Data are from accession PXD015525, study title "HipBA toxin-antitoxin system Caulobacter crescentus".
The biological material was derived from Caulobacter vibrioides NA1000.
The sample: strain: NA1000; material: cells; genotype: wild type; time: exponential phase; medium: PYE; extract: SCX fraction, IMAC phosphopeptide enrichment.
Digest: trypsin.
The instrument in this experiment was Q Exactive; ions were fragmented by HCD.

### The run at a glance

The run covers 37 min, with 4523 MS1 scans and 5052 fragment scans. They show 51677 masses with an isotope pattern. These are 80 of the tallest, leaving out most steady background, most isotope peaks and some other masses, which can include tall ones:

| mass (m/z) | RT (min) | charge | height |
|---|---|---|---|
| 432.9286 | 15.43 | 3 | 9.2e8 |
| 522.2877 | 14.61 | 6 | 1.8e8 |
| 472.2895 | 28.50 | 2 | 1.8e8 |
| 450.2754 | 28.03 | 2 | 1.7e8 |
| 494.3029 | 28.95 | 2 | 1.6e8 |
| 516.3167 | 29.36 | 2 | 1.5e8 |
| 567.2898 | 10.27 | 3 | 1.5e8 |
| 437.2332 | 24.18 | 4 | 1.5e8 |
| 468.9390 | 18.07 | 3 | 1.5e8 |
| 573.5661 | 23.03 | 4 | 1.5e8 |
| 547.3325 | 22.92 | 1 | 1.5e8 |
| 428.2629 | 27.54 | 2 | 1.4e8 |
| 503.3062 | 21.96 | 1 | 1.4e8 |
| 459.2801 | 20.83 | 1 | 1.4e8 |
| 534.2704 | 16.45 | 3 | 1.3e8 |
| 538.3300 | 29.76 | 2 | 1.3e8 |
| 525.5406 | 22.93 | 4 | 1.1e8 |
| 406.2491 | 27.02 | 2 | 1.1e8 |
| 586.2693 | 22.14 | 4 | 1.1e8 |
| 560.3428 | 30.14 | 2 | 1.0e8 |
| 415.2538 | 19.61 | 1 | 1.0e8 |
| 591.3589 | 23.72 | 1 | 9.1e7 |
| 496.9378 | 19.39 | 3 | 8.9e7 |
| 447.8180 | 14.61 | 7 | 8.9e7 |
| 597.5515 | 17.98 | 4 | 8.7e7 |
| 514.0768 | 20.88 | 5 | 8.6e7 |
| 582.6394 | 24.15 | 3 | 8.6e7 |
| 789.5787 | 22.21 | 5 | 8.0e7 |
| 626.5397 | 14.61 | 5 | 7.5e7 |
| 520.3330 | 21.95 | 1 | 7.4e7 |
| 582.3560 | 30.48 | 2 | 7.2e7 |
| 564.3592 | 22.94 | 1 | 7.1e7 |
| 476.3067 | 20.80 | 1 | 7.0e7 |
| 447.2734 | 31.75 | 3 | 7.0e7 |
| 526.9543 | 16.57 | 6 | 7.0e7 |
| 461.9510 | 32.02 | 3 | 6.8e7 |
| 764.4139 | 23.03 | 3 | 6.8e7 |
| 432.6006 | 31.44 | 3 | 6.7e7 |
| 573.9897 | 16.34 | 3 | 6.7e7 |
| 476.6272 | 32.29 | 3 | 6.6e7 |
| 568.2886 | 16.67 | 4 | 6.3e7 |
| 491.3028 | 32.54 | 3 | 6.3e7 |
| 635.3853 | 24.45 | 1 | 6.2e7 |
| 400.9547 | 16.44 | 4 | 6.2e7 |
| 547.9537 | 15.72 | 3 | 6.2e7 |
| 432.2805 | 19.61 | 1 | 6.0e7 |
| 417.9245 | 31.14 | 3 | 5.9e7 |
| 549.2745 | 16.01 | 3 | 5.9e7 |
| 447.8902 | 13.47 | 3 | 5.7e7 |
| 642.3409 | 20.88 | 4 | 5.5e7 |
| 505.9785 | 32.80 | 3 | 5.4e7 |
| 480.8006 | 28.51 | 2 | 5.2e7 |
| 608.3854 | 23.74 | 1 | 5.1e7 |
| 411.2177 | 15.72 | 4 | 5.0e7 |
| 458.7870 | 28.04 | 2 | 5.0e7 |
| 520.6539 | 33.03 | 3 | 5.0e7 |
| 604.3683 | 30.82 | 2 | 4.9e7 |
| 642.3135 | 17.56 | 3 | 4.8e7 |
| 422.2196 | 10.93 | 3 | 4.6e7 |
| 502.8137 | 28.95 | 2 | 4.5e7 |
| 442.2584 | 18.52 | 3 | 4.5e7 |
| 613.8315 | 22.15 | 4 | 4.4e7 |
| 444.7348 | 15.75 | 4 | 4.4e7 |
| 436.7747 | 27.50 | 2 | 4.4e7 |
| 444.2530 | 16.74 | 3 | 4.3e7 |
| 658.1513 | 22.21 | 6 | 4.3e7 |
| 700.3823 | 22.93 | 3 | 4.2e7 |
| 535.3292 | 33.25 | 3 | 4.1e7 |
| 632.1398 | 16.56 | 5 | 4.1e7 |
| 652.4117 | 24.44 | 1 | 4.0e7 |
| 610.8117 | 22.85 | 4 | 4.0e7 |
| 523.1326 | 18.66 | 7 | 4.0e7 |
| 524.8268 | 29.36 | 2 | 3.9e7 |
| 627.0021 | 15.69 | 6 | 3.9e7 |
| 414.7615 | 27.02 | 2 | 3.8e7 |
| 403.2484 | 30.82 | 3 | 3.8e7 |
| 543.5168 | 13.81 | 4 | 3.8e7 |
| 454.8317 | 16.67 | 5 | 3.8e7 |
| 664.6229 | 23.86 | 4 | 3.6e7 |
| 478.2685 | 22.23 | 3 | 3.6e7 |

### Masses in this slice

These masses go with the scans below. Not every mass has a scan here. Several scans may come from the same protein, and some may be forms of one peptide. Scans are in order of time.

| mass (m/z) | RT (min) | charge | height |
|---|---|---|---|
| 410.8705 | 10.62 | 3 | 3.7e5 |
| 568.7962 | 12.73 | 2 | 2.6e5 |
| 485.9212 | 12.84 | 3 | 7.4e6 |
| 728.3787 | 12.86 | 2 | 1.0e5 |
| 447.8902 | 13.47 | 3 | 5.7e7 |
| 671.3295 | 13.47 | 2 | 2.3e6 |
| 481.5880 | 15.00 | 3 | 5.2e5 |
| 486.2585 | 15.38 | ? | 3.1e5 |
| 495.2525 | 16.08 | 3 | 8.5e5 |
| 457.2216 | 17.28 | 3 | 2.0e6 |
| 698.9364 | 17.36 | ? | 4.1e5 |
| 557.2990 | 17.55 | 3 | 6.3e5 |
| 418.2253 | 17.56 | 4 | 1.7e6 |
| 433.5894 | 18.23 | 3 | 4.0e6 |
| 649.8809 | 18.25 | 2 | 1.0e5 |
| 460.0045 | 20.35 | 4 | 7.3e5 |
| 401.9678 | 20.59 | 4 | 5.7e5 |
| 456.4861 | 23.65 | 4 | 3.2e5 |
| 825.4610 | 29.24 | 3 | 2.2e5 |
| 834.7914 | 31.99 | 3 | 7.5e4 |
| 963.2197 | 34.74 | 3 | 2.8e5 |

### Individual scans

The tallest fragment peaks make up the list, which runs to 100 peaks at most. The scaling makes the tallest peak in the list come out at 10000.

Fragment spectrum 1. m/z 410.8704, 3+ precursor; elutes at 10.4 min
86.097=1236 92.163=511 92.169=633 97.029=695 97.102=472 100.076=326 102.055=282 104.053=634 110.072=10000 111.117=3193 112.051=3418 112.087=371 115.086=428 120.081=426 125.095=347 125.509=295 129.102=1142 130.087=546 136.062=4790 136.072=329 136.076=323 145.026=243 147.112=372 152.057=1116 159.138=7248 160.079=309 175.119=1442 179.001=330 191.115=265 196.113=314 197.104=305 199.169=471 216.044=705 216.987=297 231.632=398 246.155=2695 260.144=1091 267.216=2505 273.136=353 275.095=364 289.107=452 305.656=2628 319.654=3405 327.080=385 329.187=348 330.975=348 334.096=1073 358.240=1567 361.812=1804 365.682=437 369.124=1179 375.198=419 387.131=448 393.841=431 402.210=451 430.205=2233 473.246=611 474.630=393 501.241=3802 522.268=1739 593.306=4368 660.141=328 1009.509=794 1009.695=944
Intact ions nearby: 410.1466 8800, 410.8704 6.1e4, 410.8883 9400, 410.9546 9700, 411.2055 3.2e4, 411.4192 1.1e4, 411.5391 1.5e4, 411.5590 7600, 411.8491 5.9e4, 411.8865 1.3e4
Fragment annotation:
mz,ion
175.119,y1
246.155,y2
375.198,y3
522.268,y4
593.306,y5
365.682,y6^2+
430.205,b4
501.241,b5
319.654,b6^2+
402.210,a4
473.246,a5
102.055,immonium E
110.072,immonium H
112.087,immonium R-NH3
120.081,immonium F
Peptide: RSGEAHAFEAR [99%]

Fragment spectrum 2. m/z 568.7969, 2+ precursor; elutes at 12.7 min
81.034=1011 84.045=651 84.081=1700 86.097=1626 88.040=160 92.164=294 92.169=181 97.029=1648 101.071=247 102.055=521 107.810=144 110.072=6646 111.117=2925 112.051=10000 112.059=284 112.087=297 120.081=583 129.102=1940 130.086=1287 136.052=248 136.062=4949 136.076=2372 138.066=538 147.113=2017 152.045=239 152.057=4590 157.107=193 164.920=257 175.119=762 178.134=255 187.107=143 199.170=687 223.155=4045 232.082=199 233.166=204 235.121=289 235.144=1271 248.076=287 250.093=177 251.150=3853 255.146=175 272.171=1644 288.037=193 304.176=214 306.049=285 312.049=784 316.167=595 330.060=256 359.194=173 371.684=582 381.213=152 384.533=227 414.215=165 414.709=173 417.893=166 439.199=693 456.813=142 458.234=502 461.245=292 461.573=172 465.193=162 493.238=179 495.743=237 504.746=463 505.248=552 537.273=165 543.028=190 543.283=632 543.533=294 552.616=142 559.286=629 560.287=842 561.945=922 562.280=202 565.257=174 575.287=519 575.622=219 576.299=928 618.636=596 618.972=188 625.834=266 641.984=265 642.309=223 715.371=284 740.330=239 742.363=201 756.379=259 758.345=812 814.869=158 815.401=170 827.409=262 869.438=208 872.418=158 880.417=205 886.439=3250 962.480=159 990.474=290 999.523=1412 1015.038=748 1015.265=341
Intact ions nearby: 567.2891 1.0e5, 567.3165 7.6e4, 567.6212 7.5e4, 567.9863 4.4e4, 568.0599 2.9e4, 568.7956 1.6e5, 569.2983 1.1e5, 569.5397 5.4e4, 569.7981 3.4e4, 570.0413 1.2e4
Fragment annotation:
mz,ion
147.113,y1
381.213,y3
815.401,y6
886.439,y7
999.523,y8
251.150,b2
756.379,b6
827.409,b7
414.215,b7^2+
990.474,b8
495.743,b8^2+
129.102,y1-H2O
130.086,y1-NH3
304.176,b3-H2O
223.155,a2
962.480,a8
560.287,precursor-NH3^2+
84.081,immonium K-NH3
86.097,immonium L/I
88.040,immonium D
110.072,immonium H
112.087,immonium R-NH3
136.076,immonium Y
Peptide: HLAYRDAYK [99%]

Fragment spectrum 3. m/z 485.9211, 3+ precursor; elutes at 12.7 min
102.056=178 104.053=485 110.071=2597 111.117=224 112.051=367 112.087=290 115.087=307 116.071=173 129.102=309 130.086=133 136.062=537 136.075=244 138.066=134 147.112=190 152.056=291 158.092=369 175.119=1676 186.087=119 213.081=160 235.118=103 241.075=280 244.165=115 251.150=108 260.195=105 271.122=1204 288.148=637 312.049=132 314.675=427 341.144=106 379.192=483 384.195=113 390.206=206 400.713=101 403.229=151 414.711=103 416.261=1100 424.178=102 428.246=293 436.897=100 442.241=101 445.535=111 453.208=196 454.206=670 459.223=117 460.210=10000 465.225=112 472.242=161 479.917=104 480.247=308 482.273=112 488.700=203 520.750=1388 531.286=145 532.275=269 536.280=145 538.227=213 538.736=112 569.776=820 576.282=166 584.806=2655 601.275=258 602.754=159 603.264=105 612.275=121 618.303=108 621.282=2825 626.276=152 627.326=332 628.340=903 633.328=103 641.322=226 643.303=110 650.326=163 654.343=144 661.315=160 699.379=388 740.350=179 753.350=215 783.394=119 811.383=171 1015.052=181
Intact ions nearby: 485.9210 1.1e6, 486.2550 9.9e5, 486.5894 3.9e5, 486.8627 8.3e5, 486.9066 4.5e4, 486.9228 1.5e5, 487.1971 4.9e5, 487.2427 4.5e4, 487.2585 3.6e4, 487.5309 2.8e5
Fragment annotation:
mz,ion
175.119,y1
416.261,y3
531.286,y4
628.340,y5
314.675,y5^2+
699.379,y6
428.246,y7^2+
536.280,y9^2+
584.806,y10^2+
390.206,y10^3+
442.241,y11^3+
288.148,b2
601.275,b5
379.192,b6^2+
414.711,b7^2+
520.750,b9^2+
641.322,b11^2+
158.092,y1-NH3
654.343,y11-NH3^2+
271.122,b2-NH3
740.350,b6-NH3
811.383,b7-NH3
479.917,precursor-H2O^3+
480.247,precursor-NH3^3+
341.144,int. PDQ
102.056,immonium E
104.053,immonium M
112.087,immonium R-NH3
Peptide: MRPSERAPDQLR [99%]

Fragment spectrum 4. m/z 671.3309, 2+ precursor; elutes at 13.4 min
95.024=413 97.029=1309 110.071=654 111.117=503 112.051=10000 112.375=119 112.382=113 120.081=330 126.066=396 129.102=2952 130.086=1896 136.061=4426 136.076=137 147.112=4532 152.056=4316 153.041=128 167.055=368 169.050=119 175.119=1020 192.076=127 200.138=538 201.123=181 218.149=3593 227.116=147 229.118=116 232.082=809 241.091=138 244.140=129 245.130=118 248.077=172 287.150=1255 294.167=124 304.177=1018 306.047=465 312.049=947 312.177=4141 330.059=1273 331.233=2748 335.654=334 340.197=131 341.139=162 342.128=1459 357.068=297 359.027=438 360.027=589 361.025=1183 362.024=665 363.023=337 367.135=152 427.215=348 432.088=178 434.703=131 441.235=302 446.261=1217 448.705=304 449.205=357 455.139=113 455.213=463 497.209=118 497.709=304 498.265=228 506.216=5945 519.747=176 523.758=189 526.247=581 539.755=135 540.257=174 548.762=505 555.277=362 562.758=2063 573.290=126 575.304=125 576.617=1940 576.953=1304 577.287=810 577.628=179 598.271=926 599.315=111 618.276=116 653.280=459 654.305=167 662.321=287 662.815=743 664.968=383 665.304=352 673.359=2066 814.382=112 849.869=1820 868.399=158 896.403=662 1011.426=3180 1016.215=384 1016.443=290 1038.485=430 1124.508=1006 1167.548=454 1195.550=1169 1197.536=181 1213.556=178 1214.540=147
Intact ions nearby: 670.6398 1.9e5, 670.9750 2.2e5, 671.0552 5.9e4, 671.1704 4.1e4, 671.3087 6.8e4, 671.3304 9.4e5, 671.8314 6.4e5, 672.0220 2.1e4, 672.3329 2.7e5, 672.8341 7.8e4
Fragment annotation:
mz,ion
147.112,y1
218.149,y2
331.233,y3
446.261,y4
575.304,y5
1038.485,y9
519.747,y9^2+
304.177,b2
441.235,b3
555.277,b4
335.654,b5^2+
896.403,b7
448.705,b7^2+
1011.426,b8
506.216,b8^2+
1124.508,b9
562.758,b9^2+
1195.550,b10
598.271,b10^2+
129.102,y1-H2O
130.086,y1-NH3
200.138,y2-H2O
201.123,y2-NH3
287.150,b2-NH3
653.280,b5-NH3
497.209,b8-H2O^2+
497.709,b8-NH3^2+
868.399,a7
1167.548,a10
662.321,precursor-H2O^2+
662.815,precursor-NH3^2+
342.128,int. DPE
367.135,int. HND
455.213,int. PEDL
526.247,int. PEDLA
110.071,immonium H
120.081,immonium F
Peptide: FRHNDPEDLAK [99%]

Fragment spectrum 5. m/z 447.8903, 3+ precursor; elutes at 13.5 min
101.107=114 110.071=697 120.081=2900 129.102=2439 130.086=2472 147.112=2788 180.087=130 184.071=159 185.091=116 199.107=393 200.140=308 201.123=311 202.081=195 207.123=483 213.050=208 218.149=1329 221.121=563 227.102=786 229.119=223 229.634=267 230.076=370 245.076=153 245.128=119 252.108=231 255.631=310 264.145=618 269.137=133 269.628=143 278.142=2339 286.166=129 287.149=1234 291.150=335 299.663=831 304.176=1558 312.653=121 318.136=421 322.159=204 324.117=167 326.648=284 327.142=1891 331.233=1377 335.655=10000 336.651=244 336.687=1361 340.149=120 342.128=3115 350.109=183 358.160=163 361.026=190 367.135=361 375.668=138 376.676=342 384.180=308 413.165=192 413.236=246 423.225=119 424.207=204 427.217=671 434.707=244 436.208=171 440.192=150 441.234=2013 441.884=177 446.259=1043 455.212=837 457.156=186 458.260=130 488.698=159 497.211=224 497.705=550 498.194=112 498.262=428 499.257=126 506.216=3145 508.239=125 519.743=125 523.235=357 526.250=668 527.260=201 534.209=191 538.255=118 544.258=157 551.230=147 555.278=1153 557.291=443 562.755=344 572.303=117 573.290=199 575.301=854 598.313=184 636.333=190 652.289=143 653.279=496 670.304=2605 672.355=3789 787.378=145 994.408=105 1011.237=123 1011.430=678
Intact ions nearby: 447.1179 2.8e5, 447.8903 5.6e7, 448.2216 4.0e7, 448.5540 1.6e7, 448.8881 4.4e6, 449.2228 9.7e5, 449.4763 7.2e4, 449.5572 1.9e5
Same neutral mass as scan 4, at another charge and at about the same time. The peaks in common include that scan's b8^2+, b9^2+, y1, y2, y3, y4, y5 and y9^2+.
Fragment annotation:
mz,ion
147.112,y1
218.149,y2
331.233,y3
446.259,y4
575.301,y5
672.355,y6
787.378,y7
519.743,y9^2+
304.176,b2
441.234,b3
221.121,b3^2+
555.278,b4
278.142,b4^2+
670.304,b5
335.655,b5^2+
384.180,b6^2+
1011.430,b8
506.216,b8^2+
562.755,b9^2+
129.102,y1-H2O
130.086,y1-NH3
200.140,y2-H2O
201.123,y2-NH3
557.291,y5-H2O
286.166,b2-H2O
287.149,b2-NH3
423.225,b3-H2O
424.207,b3-NH3
538.255,b4-NH3
269.137,b4-H2O^2+
269.628,b4-NH3^2+
652.289,b5-H2O
653.279,b5-NH3
326.648,b5-H2O^2+
327.142,b5-NH3^2+
375.668,b6-NH3^2+
440.192,b7-NH3^2+
497.211,b8-H2O^2+
497.705,b8-NH3^2+
413.236,a3
441.884,precursor-H2O^3+
199.107,int. PE-CO
202.081,int. ND-CO
227.102,int. PE
229.119,int. DL
230.076,int. ND
245.076,int. ED
252.108,int. HN
324.117,int. DPE-H2O
340.149,int. EDL-H2O
342.128,int. DPE
358.160,int. EDL
367.135,int. HND
455.212,int. PEDL
457.156,int. DPED
523.235,int. RHND
526.250,int. PEDLA
101.107,immonium K
110.071,immonium H
120.081,immonium F
Peptide: FRHNDPEDLAK [99%]

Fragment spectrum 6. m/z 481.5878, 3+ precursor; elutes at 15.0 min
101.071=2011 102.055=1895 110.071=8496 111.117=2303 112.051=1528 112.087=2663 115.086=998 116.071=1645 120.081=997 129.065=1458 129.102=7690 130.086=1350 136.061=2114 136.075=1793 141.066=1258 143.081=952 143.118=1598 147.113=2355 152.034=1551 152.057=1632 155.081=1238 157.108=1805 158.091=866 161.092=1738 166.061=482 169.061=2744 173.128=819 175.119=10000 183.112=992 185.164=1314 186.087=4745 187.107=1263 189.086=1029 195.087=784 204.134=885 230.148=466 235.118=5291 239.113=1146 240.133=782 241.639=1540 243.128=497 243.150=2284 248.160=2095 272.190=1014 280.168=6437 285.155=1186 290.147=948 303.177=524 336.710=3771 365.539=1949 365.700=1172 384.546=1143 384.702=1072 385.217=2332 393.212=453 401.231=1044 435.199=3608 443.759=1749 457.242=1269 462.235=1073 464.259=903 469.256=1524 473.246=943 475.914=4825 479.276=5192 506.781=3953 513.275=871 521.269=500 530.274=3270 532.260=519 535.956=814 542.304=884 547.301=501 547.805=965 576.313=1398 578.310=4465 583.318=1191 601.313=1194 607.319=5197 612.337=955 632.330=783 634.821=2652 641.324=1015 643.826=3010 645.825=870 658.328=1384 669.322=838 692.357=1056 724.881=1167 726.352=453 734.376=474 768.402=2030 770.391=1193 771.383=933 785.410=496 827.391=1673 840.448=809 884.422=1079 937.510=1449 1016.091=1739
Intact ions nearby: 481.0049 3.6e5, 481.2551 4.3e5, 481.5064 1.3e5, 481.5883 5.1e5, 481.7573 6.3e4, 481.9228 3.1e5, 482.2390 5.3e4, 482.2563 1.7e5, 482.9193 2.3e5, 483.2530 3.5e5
Fragment annotation:
mz,ion
175.119,y1
290.147,y2
280.168,y4^2+
393.212,y6^2+
457.242,y7^2+
578.310,y9^2+
643.826,y10^2+
401.231,b3
530.274,b4
658.328,b5
884.422,b7
634.821,b10^2+
157.108,y1-H2O
158.091,y1-NH3
542.304,y4-NH3
768.402,y6-NH3
384.702,y6-NH3^2+
475.914,precursor-NH3^3+
385.217,int. LRD
101.071,immonium Q
102.055,immonium E
112.087,immonium R-NH3
Peptide: RMIEQPELRDR [99%]

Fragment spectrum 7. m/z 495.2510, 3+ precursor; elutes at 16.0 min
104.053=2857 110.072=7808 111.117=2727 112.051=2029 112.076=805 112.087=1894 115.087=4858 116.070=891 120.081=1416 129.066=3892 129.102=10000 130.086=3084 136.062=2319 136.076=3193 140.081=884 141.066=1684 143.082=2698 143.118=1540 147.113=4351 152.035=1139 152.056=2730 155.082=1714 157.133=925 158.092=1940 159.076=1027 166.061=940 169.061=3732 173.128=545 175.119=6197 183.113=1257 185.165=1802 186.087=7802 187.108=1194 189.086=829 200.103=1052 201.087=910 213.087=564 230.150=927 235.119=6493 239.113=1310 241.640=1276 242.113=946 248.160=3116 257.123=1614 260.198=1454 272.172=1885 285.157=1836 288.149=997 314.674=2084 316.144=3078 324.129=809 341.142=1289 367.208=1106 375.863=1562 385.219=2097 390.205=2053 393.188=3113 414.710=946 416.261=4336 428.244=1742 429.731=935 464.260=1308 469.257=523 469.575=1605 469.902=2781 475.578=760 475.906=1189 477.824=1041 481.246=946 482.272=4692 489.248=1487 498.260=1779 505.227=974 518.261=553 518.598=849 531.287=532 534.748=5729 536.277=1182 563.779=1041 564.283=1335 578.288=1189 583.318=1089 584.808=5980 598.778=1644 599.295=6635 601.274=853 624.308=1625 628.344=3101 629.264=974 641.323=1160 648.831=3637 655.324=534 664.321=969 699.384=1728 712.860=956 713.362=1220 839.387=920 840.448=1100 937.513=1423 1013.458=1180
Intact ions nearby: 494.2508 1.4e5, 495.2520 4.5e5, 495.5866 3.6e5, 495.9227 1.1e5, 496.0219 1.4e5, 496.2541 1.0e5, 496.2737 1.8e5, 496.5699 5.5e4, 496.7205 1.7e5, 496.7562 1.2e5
Against scan 3, this peptide measures about 27.99 Da heavier. The peaks in common include scan 3's y4, y5, y5^2+, y6, y7^2+, y9^2+, y10^2+ and y10^3+. Shifted by that mass, divided by the ion's charge: scan 3's b2 to 316.144, b5 to 629.264, b6^2+ to 393.188, b9^2+ to 534.748, b11^2+ to 655.324.
Fragment annotation:
mz,ion
175.119,y1
416.261,y3
531.287,y4
628.344,y5
314.674,y5^2+
699.384,y6
428.244,y7^2+
536.277,y9^2+
584.808,y10^2+
390.205,y10^3+
316.144,b2
629.264,b5
393.188,b6^2+
534.748,b9^2+
598.778,b10^2+
655.324,b11^2+
158.092,y1-NH3
839.387,b7-NH3
288.149,a2
601.274,a5
489.248,precursor-H2O^3+
104.053,immonium M
112.087,immonium R-NH3
Peptide: [Formyl]-MRPSERAPDQLR [65%]

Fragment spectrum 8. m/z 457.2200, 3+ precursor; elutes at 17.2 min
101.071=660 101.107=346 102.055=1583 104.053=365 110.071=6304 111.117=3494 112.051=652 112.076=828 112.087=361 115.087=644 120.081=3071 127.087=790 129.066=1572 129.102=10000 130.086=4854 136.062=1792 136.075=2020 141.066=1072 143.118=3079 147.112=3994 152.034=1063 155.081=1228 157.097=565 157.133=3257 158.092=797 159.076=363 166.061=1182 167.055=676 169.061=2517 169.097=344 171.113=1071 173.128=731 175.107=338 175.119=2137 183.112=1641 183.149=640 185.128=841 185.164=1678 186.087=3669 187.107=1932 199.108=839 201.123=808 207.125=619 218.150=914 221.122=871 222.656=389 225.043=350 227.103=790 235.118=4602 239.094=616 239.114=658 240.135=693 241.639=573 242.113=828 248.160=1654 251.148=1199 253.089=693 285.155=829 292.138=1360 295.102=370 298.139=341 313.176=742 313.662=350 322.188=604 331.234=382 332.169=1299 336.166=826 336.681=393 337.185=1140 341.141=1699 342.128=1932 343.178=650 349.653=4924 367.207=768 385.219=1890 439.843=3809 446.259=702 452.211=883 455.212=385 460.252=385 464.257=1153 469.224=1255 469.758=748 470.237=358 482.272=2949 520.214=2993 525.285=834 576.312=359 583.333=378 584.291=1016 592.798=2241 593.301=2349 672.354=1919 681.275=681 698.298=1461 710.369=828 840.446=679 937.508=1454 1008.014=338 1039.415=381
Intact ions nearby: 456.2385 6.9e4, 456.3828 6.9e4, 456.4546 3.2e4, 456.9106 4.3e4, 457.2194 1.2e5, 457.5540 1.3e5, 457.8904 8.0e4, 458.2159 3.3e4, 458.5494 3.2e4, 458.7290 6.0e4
Relative to scan 5, this peptide measures about 27.99 Da heavier. The peaks in common include that scan's y1, y2, y3, y4 and y6. Shifted by that mass, divided by the ion's charge: that scan's b2 to 332.169, b3^2+ to 235.118, b4^2+ to 292.138, b5 to 698.298, b5^2+ to 349.653.
Fragment annotation:
mz,ion
147.112,y1
218.150,y2
331.234,y3
446.259,y4
672.354,y6
336.681,y6^2+
332.169,b2
235.118,b3^2+
292.138,b4^2+
698.298,b5
349.653,b5^2+
1039.415,b8
520.214,b8^2+
129.102,y1-H2O
130.086,y1-NH3
201.123,y2-NH3
681.275,b5-NH3
341.141,b5-NH3^2+
342.128,int. DPE
455.212,int. PEDL
101.107,immonium K
102.055,immonium E
110.071,immonium H
112.087,immonium R-NH3
120.081,immonium F
Peptide: [Formyl]-FRHNDPEDLAK [75%]

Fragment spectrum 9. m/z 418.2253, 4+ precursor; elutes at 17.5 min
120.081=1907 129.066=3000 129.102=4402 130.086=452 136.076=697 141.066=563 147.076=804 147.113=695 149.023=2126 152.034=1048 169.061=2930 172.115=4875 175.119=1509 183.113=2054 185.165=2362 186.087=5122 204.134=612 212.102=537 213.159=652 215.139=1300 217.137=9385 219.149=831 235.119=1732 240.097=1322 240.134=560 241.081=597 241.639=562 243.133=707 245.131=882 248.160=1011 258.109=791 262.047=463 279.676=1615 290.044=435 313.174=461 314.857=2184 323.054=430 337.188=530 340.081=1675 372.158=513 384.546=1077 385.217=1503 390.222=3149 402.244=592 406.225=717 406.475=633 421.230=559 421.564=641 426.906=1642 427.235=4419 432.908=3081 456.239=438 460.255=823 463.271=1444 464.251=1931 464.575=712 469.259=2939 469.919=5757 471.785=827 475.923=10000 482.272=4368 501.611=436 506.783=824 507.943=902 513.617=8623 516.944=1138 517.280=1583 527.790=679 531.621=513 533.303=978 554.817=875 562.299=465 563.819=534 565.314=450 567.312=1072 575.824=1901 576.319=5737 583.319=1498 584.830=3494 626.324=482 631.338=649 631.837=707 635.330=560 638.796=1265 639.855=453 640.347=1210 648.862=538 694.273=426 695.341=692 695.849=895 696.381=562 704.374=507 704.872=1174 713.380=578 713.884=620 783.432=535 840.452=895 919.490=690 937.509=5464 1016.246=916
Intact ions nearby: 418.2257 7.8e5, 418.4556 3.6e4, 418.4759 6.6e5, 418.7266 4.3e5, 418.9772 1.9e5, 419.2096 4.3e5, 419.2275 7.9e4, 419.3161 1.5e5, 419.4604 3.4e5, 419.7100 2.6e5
Fragment annotation:
mz,ion
175.119,y1
402.244,y3
279.676,y4^2+
337.188,y5^2+
471.785,y7^2+
314.857,y7^3+
584.830,y9^2+
390.222,y9^3+
648.862,y10^2+
432.908,y10^3+
713.380,y11^2+
475.923,y11^3+
513.617,y12^3+
245.131,b2
385.217,y3-NH3
463.271,y7-NH3^2+
527.790,y8-NH3^2+
575.824,y9-H2O^2+
576.319,y9-NH3^2+
639.855,y10-H2O^2+
640.347,y10-NH3^2+
704.374,y11-H2O^2+
704.872,y11-NH3^2+
217.137,a2
713.884,y11^2+ iso1
Peptide: MIEQPELRDRLNR [99%]

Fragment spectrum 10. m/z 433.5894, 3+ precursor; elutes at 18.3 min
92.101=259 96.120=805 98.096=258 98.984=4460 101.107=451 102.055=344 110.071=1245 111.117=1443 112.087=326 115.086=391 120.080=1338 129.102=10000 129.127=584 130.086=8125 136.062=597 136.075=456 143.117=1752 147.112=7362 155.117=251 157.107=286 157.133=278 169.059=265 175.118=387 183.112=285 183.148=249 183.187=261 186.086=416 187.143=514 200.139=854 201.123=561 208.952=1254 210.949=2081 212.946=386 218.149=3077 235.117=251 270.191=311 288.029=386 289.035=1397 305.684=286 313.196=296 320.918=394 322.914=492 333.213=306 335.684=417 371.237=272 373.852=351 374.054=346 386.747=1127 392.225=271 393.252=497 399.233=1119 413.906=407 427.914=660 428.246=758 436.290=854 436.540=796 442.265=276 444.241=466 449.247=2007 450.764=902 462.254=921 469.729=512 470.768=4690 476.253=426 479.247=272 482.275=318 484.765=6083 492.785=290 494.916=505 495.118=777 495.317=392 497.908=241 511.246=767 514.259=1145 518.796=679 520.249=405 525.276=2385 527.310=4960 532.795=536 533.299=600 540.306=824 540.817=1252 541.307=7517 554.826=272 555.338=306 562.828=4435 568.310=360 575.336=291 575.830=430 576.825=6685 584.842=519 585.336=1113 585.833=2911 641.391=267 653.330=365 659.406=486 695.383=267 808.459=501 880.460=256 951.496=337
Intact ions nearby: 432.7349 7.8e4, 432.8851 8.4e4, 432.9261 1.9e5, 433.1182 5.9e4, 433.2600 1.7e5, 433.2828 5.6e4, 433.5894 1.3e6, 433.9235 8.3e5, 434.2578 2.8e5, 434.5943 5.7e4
Fragment annotation:
mz,ion
147.112,y1
218.149,y2
393.252,y7^2+
450.764,y8^2+
270.191,b2
399.233,b3
514.259,b4
335.684,b5^2+
392.225,b6^2+
449.247,b7^2+
484.765,b8^2+
541.307,b9^2+
576.825,b10^2+
129.102,y1-H2O
130.086,y1-NH3
200.139,y2-H2O
201.123,y2-NH3
562.828,y10-H2O^2+
653.330,b5-NH3
880.460,b7-NH3
951.496,b8-NH3
476.253,b8-NH3^2+
532.795,b9-NH3^2+
568.310,b10-NH3^2+
371.237,a3
427.914,precursor-NH3^3+
186.086,int. NA
101.107,immonium K
102.055,immonium E
112.087,immonium R-NH3
428.246,precursor-NH3^3+ iso1
533.299,b9-NH3^2+ iso1
Peptide: RLEDRLNALAK [99%]

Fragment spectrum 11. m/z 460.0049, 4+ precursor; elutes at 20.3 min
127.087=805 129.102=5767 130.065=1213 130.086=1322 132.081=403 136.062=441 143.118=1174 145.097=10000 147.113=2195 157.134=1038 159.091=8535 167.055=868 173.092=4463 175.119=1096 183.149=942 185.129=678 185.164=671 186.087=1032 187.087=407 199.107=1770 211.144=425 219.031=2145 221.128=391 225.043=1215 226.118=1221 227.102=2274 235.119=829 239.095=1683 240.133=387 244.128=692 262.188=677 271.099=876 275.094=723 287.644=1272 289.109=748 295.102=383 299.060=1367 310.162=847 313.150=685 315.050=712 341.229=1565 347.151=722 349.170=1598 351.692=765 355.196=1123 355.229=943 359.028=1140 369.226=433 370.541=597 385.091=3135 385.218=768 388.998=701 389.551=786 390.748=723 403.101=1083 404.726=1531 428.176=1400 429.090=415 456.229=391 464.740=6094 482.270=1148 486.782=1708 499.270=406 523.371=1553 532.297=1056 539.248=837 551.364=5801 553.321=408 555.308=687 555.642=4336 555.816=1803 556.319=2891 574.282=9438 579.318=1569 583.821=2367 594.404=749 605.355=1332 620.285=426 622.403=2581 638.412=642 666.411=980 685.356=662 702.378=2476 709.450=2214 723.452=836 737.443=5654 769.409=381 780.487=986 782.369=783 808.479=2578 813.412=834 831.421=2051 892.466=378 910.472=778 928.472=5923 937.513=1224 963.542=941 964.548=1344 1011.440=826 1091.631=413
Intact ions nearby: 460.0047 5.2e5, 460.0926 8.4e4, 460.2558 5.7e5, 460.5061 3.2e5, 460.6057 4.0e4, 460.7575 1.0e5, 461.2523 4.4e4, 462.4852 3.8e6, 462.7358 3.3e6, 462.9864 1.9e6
Fragment annotation:
mz,ion
147.113,y1
349.170,y3
574.282,y5
287.644,y5^2+
702.378,y6
351.692,y6^2+
831.421,y7
928.472,y8
464.740,y8^2+
310.162,y8^3+
555.642,y14^3+
579.318,y15^3+
173.092,b2
244.128,b3
723.452,b7
129.102,y1-H2O
130.086,y1-NH3
685.356,y6-NH3
813.412,y7-H2O
456.229,y8-NH3^2+
226.118,b3-H2O
145.097,a2
157.134,int. AL-CO
183.149,int. PL-CO
185.129,int. AL
199.107,int. PE-CO
211.144,int. PL
227.102,int. PE
313.150,int. PQS
341.229,int. ALR
355.196,int. PEK
428.176,int. PQSD
553.321,int. RPLW
159.091,immonium W
Peptide: TAALRPLWPEKPQSDK [99%]

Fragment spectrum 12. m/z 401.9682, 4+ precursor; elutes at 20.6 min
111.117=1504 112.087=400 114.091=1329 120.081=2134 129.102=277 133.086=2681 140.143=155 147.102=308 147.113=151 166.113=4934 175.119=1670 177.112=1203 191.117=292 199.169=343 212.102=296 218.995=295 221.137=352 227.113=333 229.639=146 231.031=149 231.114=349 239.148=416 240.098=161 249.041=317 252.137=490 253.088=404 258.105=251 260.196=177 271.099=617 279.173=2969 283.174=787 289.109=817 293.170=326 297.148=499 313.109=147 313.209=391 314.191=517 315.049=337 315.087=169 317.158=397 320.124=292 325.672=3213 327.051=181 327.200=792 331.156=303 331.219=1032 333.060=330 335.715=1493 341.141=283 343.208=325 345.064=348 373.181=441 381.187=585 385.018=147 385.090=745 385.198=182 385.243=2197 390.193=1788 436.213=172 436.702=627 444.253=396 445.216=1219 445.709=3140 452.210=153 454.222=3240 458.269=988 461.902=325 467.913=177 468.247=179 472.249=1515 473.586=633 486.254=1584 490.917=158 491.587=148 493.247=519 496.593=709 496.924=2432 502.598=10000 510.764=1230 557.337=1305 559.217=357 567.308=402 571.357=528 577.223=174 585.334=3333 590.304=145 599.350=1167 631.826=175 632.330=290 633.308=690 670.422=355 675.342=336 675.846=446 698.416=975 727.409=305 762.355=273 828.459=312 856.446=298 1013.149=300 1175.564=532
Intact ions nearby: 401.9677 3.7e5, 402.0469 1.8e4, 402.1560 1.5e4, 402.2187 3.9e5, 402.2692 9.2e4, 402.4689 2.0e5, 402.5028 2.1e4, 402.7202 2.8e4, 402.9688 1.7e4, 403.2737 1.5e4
Fragment annotation:
mz,ion
175.119,y1
331.219,y2
166.113,y2^2+
252.137,y4^2+
325.672,y5^2+
390.193,y6^2+
454.222,y7^2+
510.764,y8^2+
567.308,y9^2+
631.826,y10^2+
473.586,y11^3+
502.598,y12^3+
343.208,b3
472.249,b4
585.334,b5
293.170,b5^2+
698.416,b6
313.209,y2-H2O
314.191,y2-NH3
632.330,y5-H2O
633.308,y5-NH3
317.158,y5-NH3^2+
762.355,y6-NH3
381.187,y6-H2O^2+
445.216,y7-H2O^2+
445.709,y7-NH3^2+
444.253,a4
557.337,a5
670.422,a6
240.098,int. QE-H2O
258.105,int. QE
320.124,int. FGD
373.181,int. SRE
112.087,immonium R-NH3
120.081,immonium F
Peptide: VSRELLQEFGDRR [99%]

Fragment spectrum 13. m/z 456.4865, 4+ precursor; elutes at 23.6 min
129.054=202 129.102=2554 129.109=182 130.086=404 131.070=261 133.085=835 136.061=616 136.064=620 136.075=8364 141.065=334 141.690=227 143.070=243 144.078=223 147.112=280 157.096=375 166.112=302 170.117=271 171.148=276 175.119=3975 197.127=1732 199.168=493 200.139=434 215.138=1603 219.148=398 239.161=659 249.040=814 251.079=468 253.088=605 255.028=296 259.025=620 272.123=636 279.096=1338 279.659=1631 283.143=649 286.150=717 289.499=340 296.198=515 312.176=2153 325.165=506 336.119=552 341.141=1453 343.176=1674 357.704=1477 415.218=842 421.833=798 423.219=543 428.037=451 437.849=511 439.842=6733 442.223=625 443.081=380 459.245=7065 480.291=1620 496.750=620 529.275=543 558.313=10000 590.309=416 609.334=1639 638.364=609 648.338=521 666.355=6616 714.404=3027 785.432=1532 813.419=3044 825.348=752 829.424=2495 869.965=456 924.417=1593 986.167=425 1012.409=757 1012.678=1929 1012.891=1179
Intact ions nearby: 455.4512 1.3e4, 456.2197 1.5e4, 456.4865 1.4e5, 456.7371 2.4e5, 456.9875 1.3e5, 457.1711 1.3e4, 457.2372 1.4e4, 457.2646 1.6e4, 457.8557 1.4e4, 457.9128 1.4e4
Fragment annotation:
mz,ion
175.119,y1
312.176,y2
459.245,y3
558.313,y4
279.659,y4^2+
714.404,y6
357.704,y6^2+
829.424,y7
415.218,y7^2+
496.750,y8^2+
442.223,y3-NH3
480.291,b4-H2O
609.334,b5-H2O
666.355,b6-H2O
813.419,b7-H2O
215.138,a2
129.102,int. GV-CO
157.096,int. GV
272.123,int. DGV
279.096,int. YD
286.150,int. RE
336.119,int. YDG
136.075,immonium Y
Peptide: ELVREGFYDGVVFHR [99%]

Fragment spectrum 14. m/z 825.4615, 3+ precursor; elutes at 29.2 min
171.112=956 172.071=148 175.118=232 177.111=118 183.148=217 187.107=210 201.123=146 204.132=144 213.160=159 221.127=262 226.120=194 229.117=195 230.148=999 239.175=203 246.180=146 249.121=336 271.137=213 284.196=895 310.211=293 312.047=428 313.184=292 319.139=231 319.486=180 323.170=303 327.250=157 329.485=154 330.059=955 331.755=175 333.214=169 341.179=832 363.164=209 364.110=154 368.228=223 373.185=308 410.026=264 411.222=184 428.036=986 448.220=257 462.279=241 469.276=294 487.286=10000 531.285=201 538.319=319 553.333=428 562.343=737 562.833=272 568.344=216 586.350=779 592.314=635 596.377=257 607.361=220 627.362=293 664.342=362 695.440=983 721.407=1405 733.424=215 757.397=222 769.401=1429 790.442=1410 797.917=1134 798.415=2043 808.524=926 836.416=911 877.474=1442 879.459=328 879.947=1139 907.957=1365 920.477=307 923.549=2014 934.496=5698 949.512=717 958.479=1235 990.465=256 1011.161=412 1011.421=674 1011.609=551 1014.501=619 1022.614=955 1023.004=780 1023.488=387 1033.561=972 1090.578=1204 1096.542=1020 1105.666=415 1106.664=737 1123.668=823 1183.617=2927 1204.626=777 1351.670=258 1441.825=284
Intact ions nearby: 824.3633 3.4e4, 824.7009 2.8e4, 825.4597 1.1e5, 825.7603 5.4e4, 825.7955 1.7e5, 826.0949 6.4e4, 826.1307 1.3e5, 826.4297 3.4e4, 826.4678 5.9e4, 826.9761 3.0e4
Fragment annotation:
mz,ion
246.180,y2
333.214,y3
487.286,y5
586.350,y6
733.424,y7
790.442,y8
877.474,y9
934.496,y10
1033.561,y11
1090.578,y12
1204.626,y13
596.377,b6
695.440,b7
808.524,b8
923.549,b9
462.279,b9^2+
1022.614,b10
1123.668,b11
562.343,b11^2+
721.407,b14^2+
187.107,y4-NH3^2+
469.276,y5-H2O
568.344,y6-H2O
368.228,b4-H2O
1105.666,b11-H2O
553.333,b11-H2O^2+
627.362,b12-NH3^2+
230.148,a3
172.071,int. NG
201.123,int. VT
213.160,int. IV
221.127,int. TF-CO
229.117,int. LD
249.121,int. TF
271.137,int. NGV
310.211,int. PIV
319.139,int. FNG
341.179,int. VPGS
363.164,int. TFN
538.319,int. PIVLD
Peptide: GVTKPIVLDVTFNGVGSGFVPGSVK [99%]

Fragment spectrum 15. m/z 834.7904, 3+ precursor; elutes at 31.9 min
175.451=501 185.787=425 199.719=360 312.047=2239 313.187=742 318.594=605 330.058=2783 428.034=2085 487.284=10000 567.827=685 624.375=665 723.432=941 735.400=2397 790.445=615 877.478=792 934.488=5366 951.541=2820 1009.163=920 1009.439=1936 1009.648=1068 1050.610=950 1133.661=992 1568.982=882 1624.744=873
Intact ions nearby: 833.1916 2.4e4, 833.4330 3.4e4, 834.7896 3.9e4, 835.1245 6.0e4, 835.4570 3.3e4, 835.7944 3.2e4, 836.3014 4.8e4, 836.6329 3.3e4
Fragment annotation:
mz,ion
487.284,y5
790.445,y8
877.478,y9
934.488,y10
624.375,b6
723.432,b7
951.541,b9
1050.610,b10
735.400,b14^2+
1133.661,b11-H2O
567.827,b11-NH3^2+
Peptide: [Formyl]-GVTKPIVLDVTFNGVGSGFVPGSVK [30%]

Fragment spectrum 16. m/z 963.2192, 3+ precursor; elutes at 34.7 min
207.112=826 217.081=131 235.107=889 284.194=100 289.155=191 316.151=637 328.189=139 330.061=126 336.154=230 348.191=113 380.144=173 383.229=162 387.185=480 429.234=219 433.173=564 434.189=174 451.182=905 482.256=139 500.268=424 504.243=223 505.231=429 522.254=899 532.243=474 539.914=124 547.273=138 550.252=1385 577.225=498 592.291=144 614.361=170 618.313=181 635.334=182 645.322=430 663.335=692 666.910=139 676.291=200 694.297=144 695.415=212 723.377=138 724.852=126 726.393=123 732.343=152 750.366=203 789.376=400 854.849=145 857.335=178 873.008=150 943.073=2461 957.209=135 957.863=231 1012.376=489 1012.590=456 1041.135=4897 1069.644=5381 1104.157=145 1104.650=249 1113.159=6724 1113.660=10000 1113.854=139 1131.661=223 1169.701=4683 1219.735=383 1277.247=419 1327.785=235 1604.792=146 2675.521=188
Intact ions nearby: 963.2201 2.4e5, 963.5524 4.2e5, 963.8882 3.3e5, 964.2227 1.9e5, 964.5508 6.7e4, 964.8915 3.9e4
Fragment annotation:
mz,ion
614.361,y6
666.910,y13^2+
695.415,y14^2+
943.073,y19^2+
1041.135,y21^2+
1069.644,y22^2+
1113.159,y23^2+
1169.701,y24^2+
235.107,b2
336.154,b3
451.182,b4
550.252,b5
663.335,b6
750.366,b7
1131.661,y11-NH3
1104.157,y23-H2O^2+
1104.650,y23-NH3^2+
433.173,b4-H2O
532.243,b5-H2O
645.322,b6-H2O
789.376,b8-H2O
207.112,a2
522.254,a5
957.209,precursor-H2O^3+
217.081,int. TD
284.194,int. LLG
316.151,int. TDV
380.144,int. YTD
383.229,int. PATL
429.234,int. TDVL
1113.660,y23^2+ iso1
Peptide: AYTDVLSGPVPATLLGALPAPLRPALTGR [90%]

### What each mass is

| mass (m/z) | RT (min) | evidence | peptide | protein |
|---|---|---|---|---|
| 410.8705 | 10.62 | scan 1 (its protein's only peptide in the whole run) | RSGEAHAFEAR | gltB (rests on one peptide) |
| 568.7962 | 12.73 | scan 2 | HLAYRDAYK | spt |
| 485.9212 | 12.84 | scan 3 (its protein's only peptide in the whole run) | MRPSERAPDQLR | rph (rests on one peptide) |
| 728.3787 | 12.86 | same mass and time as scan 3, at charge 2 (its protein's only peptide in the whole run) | MRPSERAPDQLR | rph (rests on one peptide) |
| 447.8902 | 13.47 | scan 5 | FRHNDPEDLAK | spt |
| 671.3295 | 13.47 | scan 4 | FRHNDPEDLAK | spt |
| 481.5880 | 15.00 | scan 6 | RMIEQPELRDR | spt |
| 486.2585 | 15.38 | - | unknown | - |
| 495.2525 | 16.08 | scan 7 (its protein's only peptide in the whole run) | [Formyl]-MRPSERAPDQLR (uncertain) | rph, if the peptide is right (rests on one peptide) |
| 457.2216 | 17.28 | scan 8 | [Formyl]-FRHNDPEDLAK (uncertain) | spt, if the peptide is right |
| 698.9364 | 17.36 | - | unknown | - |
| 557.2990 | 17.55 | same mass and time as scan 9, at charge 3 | MIEQPELRDRLNR | spt |
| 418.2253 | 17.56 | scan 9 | MIEQPELRDRLNR | spt |
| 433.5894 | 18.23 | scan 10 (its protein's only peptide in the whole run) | RLEDRLNALAK | mipZ (rests on one peptide) |
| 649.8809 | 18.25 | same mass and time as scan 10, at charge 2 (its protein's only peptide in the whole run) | RLEDRLNALAK | mipZ (rests on one peptide) |
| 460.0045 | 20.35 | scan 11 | TAALRPLWPEKPQSDK | Glycosyl hydrolase (A0A0H3C8Z0) |
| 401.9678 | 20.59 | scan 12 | VSRELLQEFGDRR | Pyruvate dehydrogenase E1 component subunit beta (A0A0H3C950) |
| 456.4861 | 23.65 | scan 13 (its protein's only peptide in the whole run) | ELVREGFYDGVVFHR | Peptidyl-prolyl cis-trans isomerase (A0A0H3C7Y1) (rests on one peptide) |
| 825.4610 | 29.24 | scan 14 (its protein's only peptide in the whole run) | GVTKPIVLDVTFNGVGSGFVPGSVK | YceI-family periplasmic protein (A0A0H3CBR8) (rests on one peptide) |
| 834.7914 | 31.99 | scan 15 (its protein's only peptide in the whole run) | [Formyl]-GVTKPIVLDVTFNGVGSGFVPGSVK (only a guess) | YceI-family periplasmic protein (A0A0H3CBR8), if the peptide is right (rests on one peptide) |
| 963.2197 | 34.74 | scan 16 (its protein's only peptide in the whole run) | AYTDVLSGPVPATLLGALPAPLRPALTGR | TonB-dependent receptor (A0A0H3C705) (rests on one peptide) |

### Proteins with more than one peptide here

- Scans 2, 4, 5, 6 and 9: 4 peptides of Serine palmitoyltransferase (spt, A0A0H3C7E9). These scans cover residues 7-15, 154-164 and 290-303 of its 404 residues. Scan 8 may belong here too.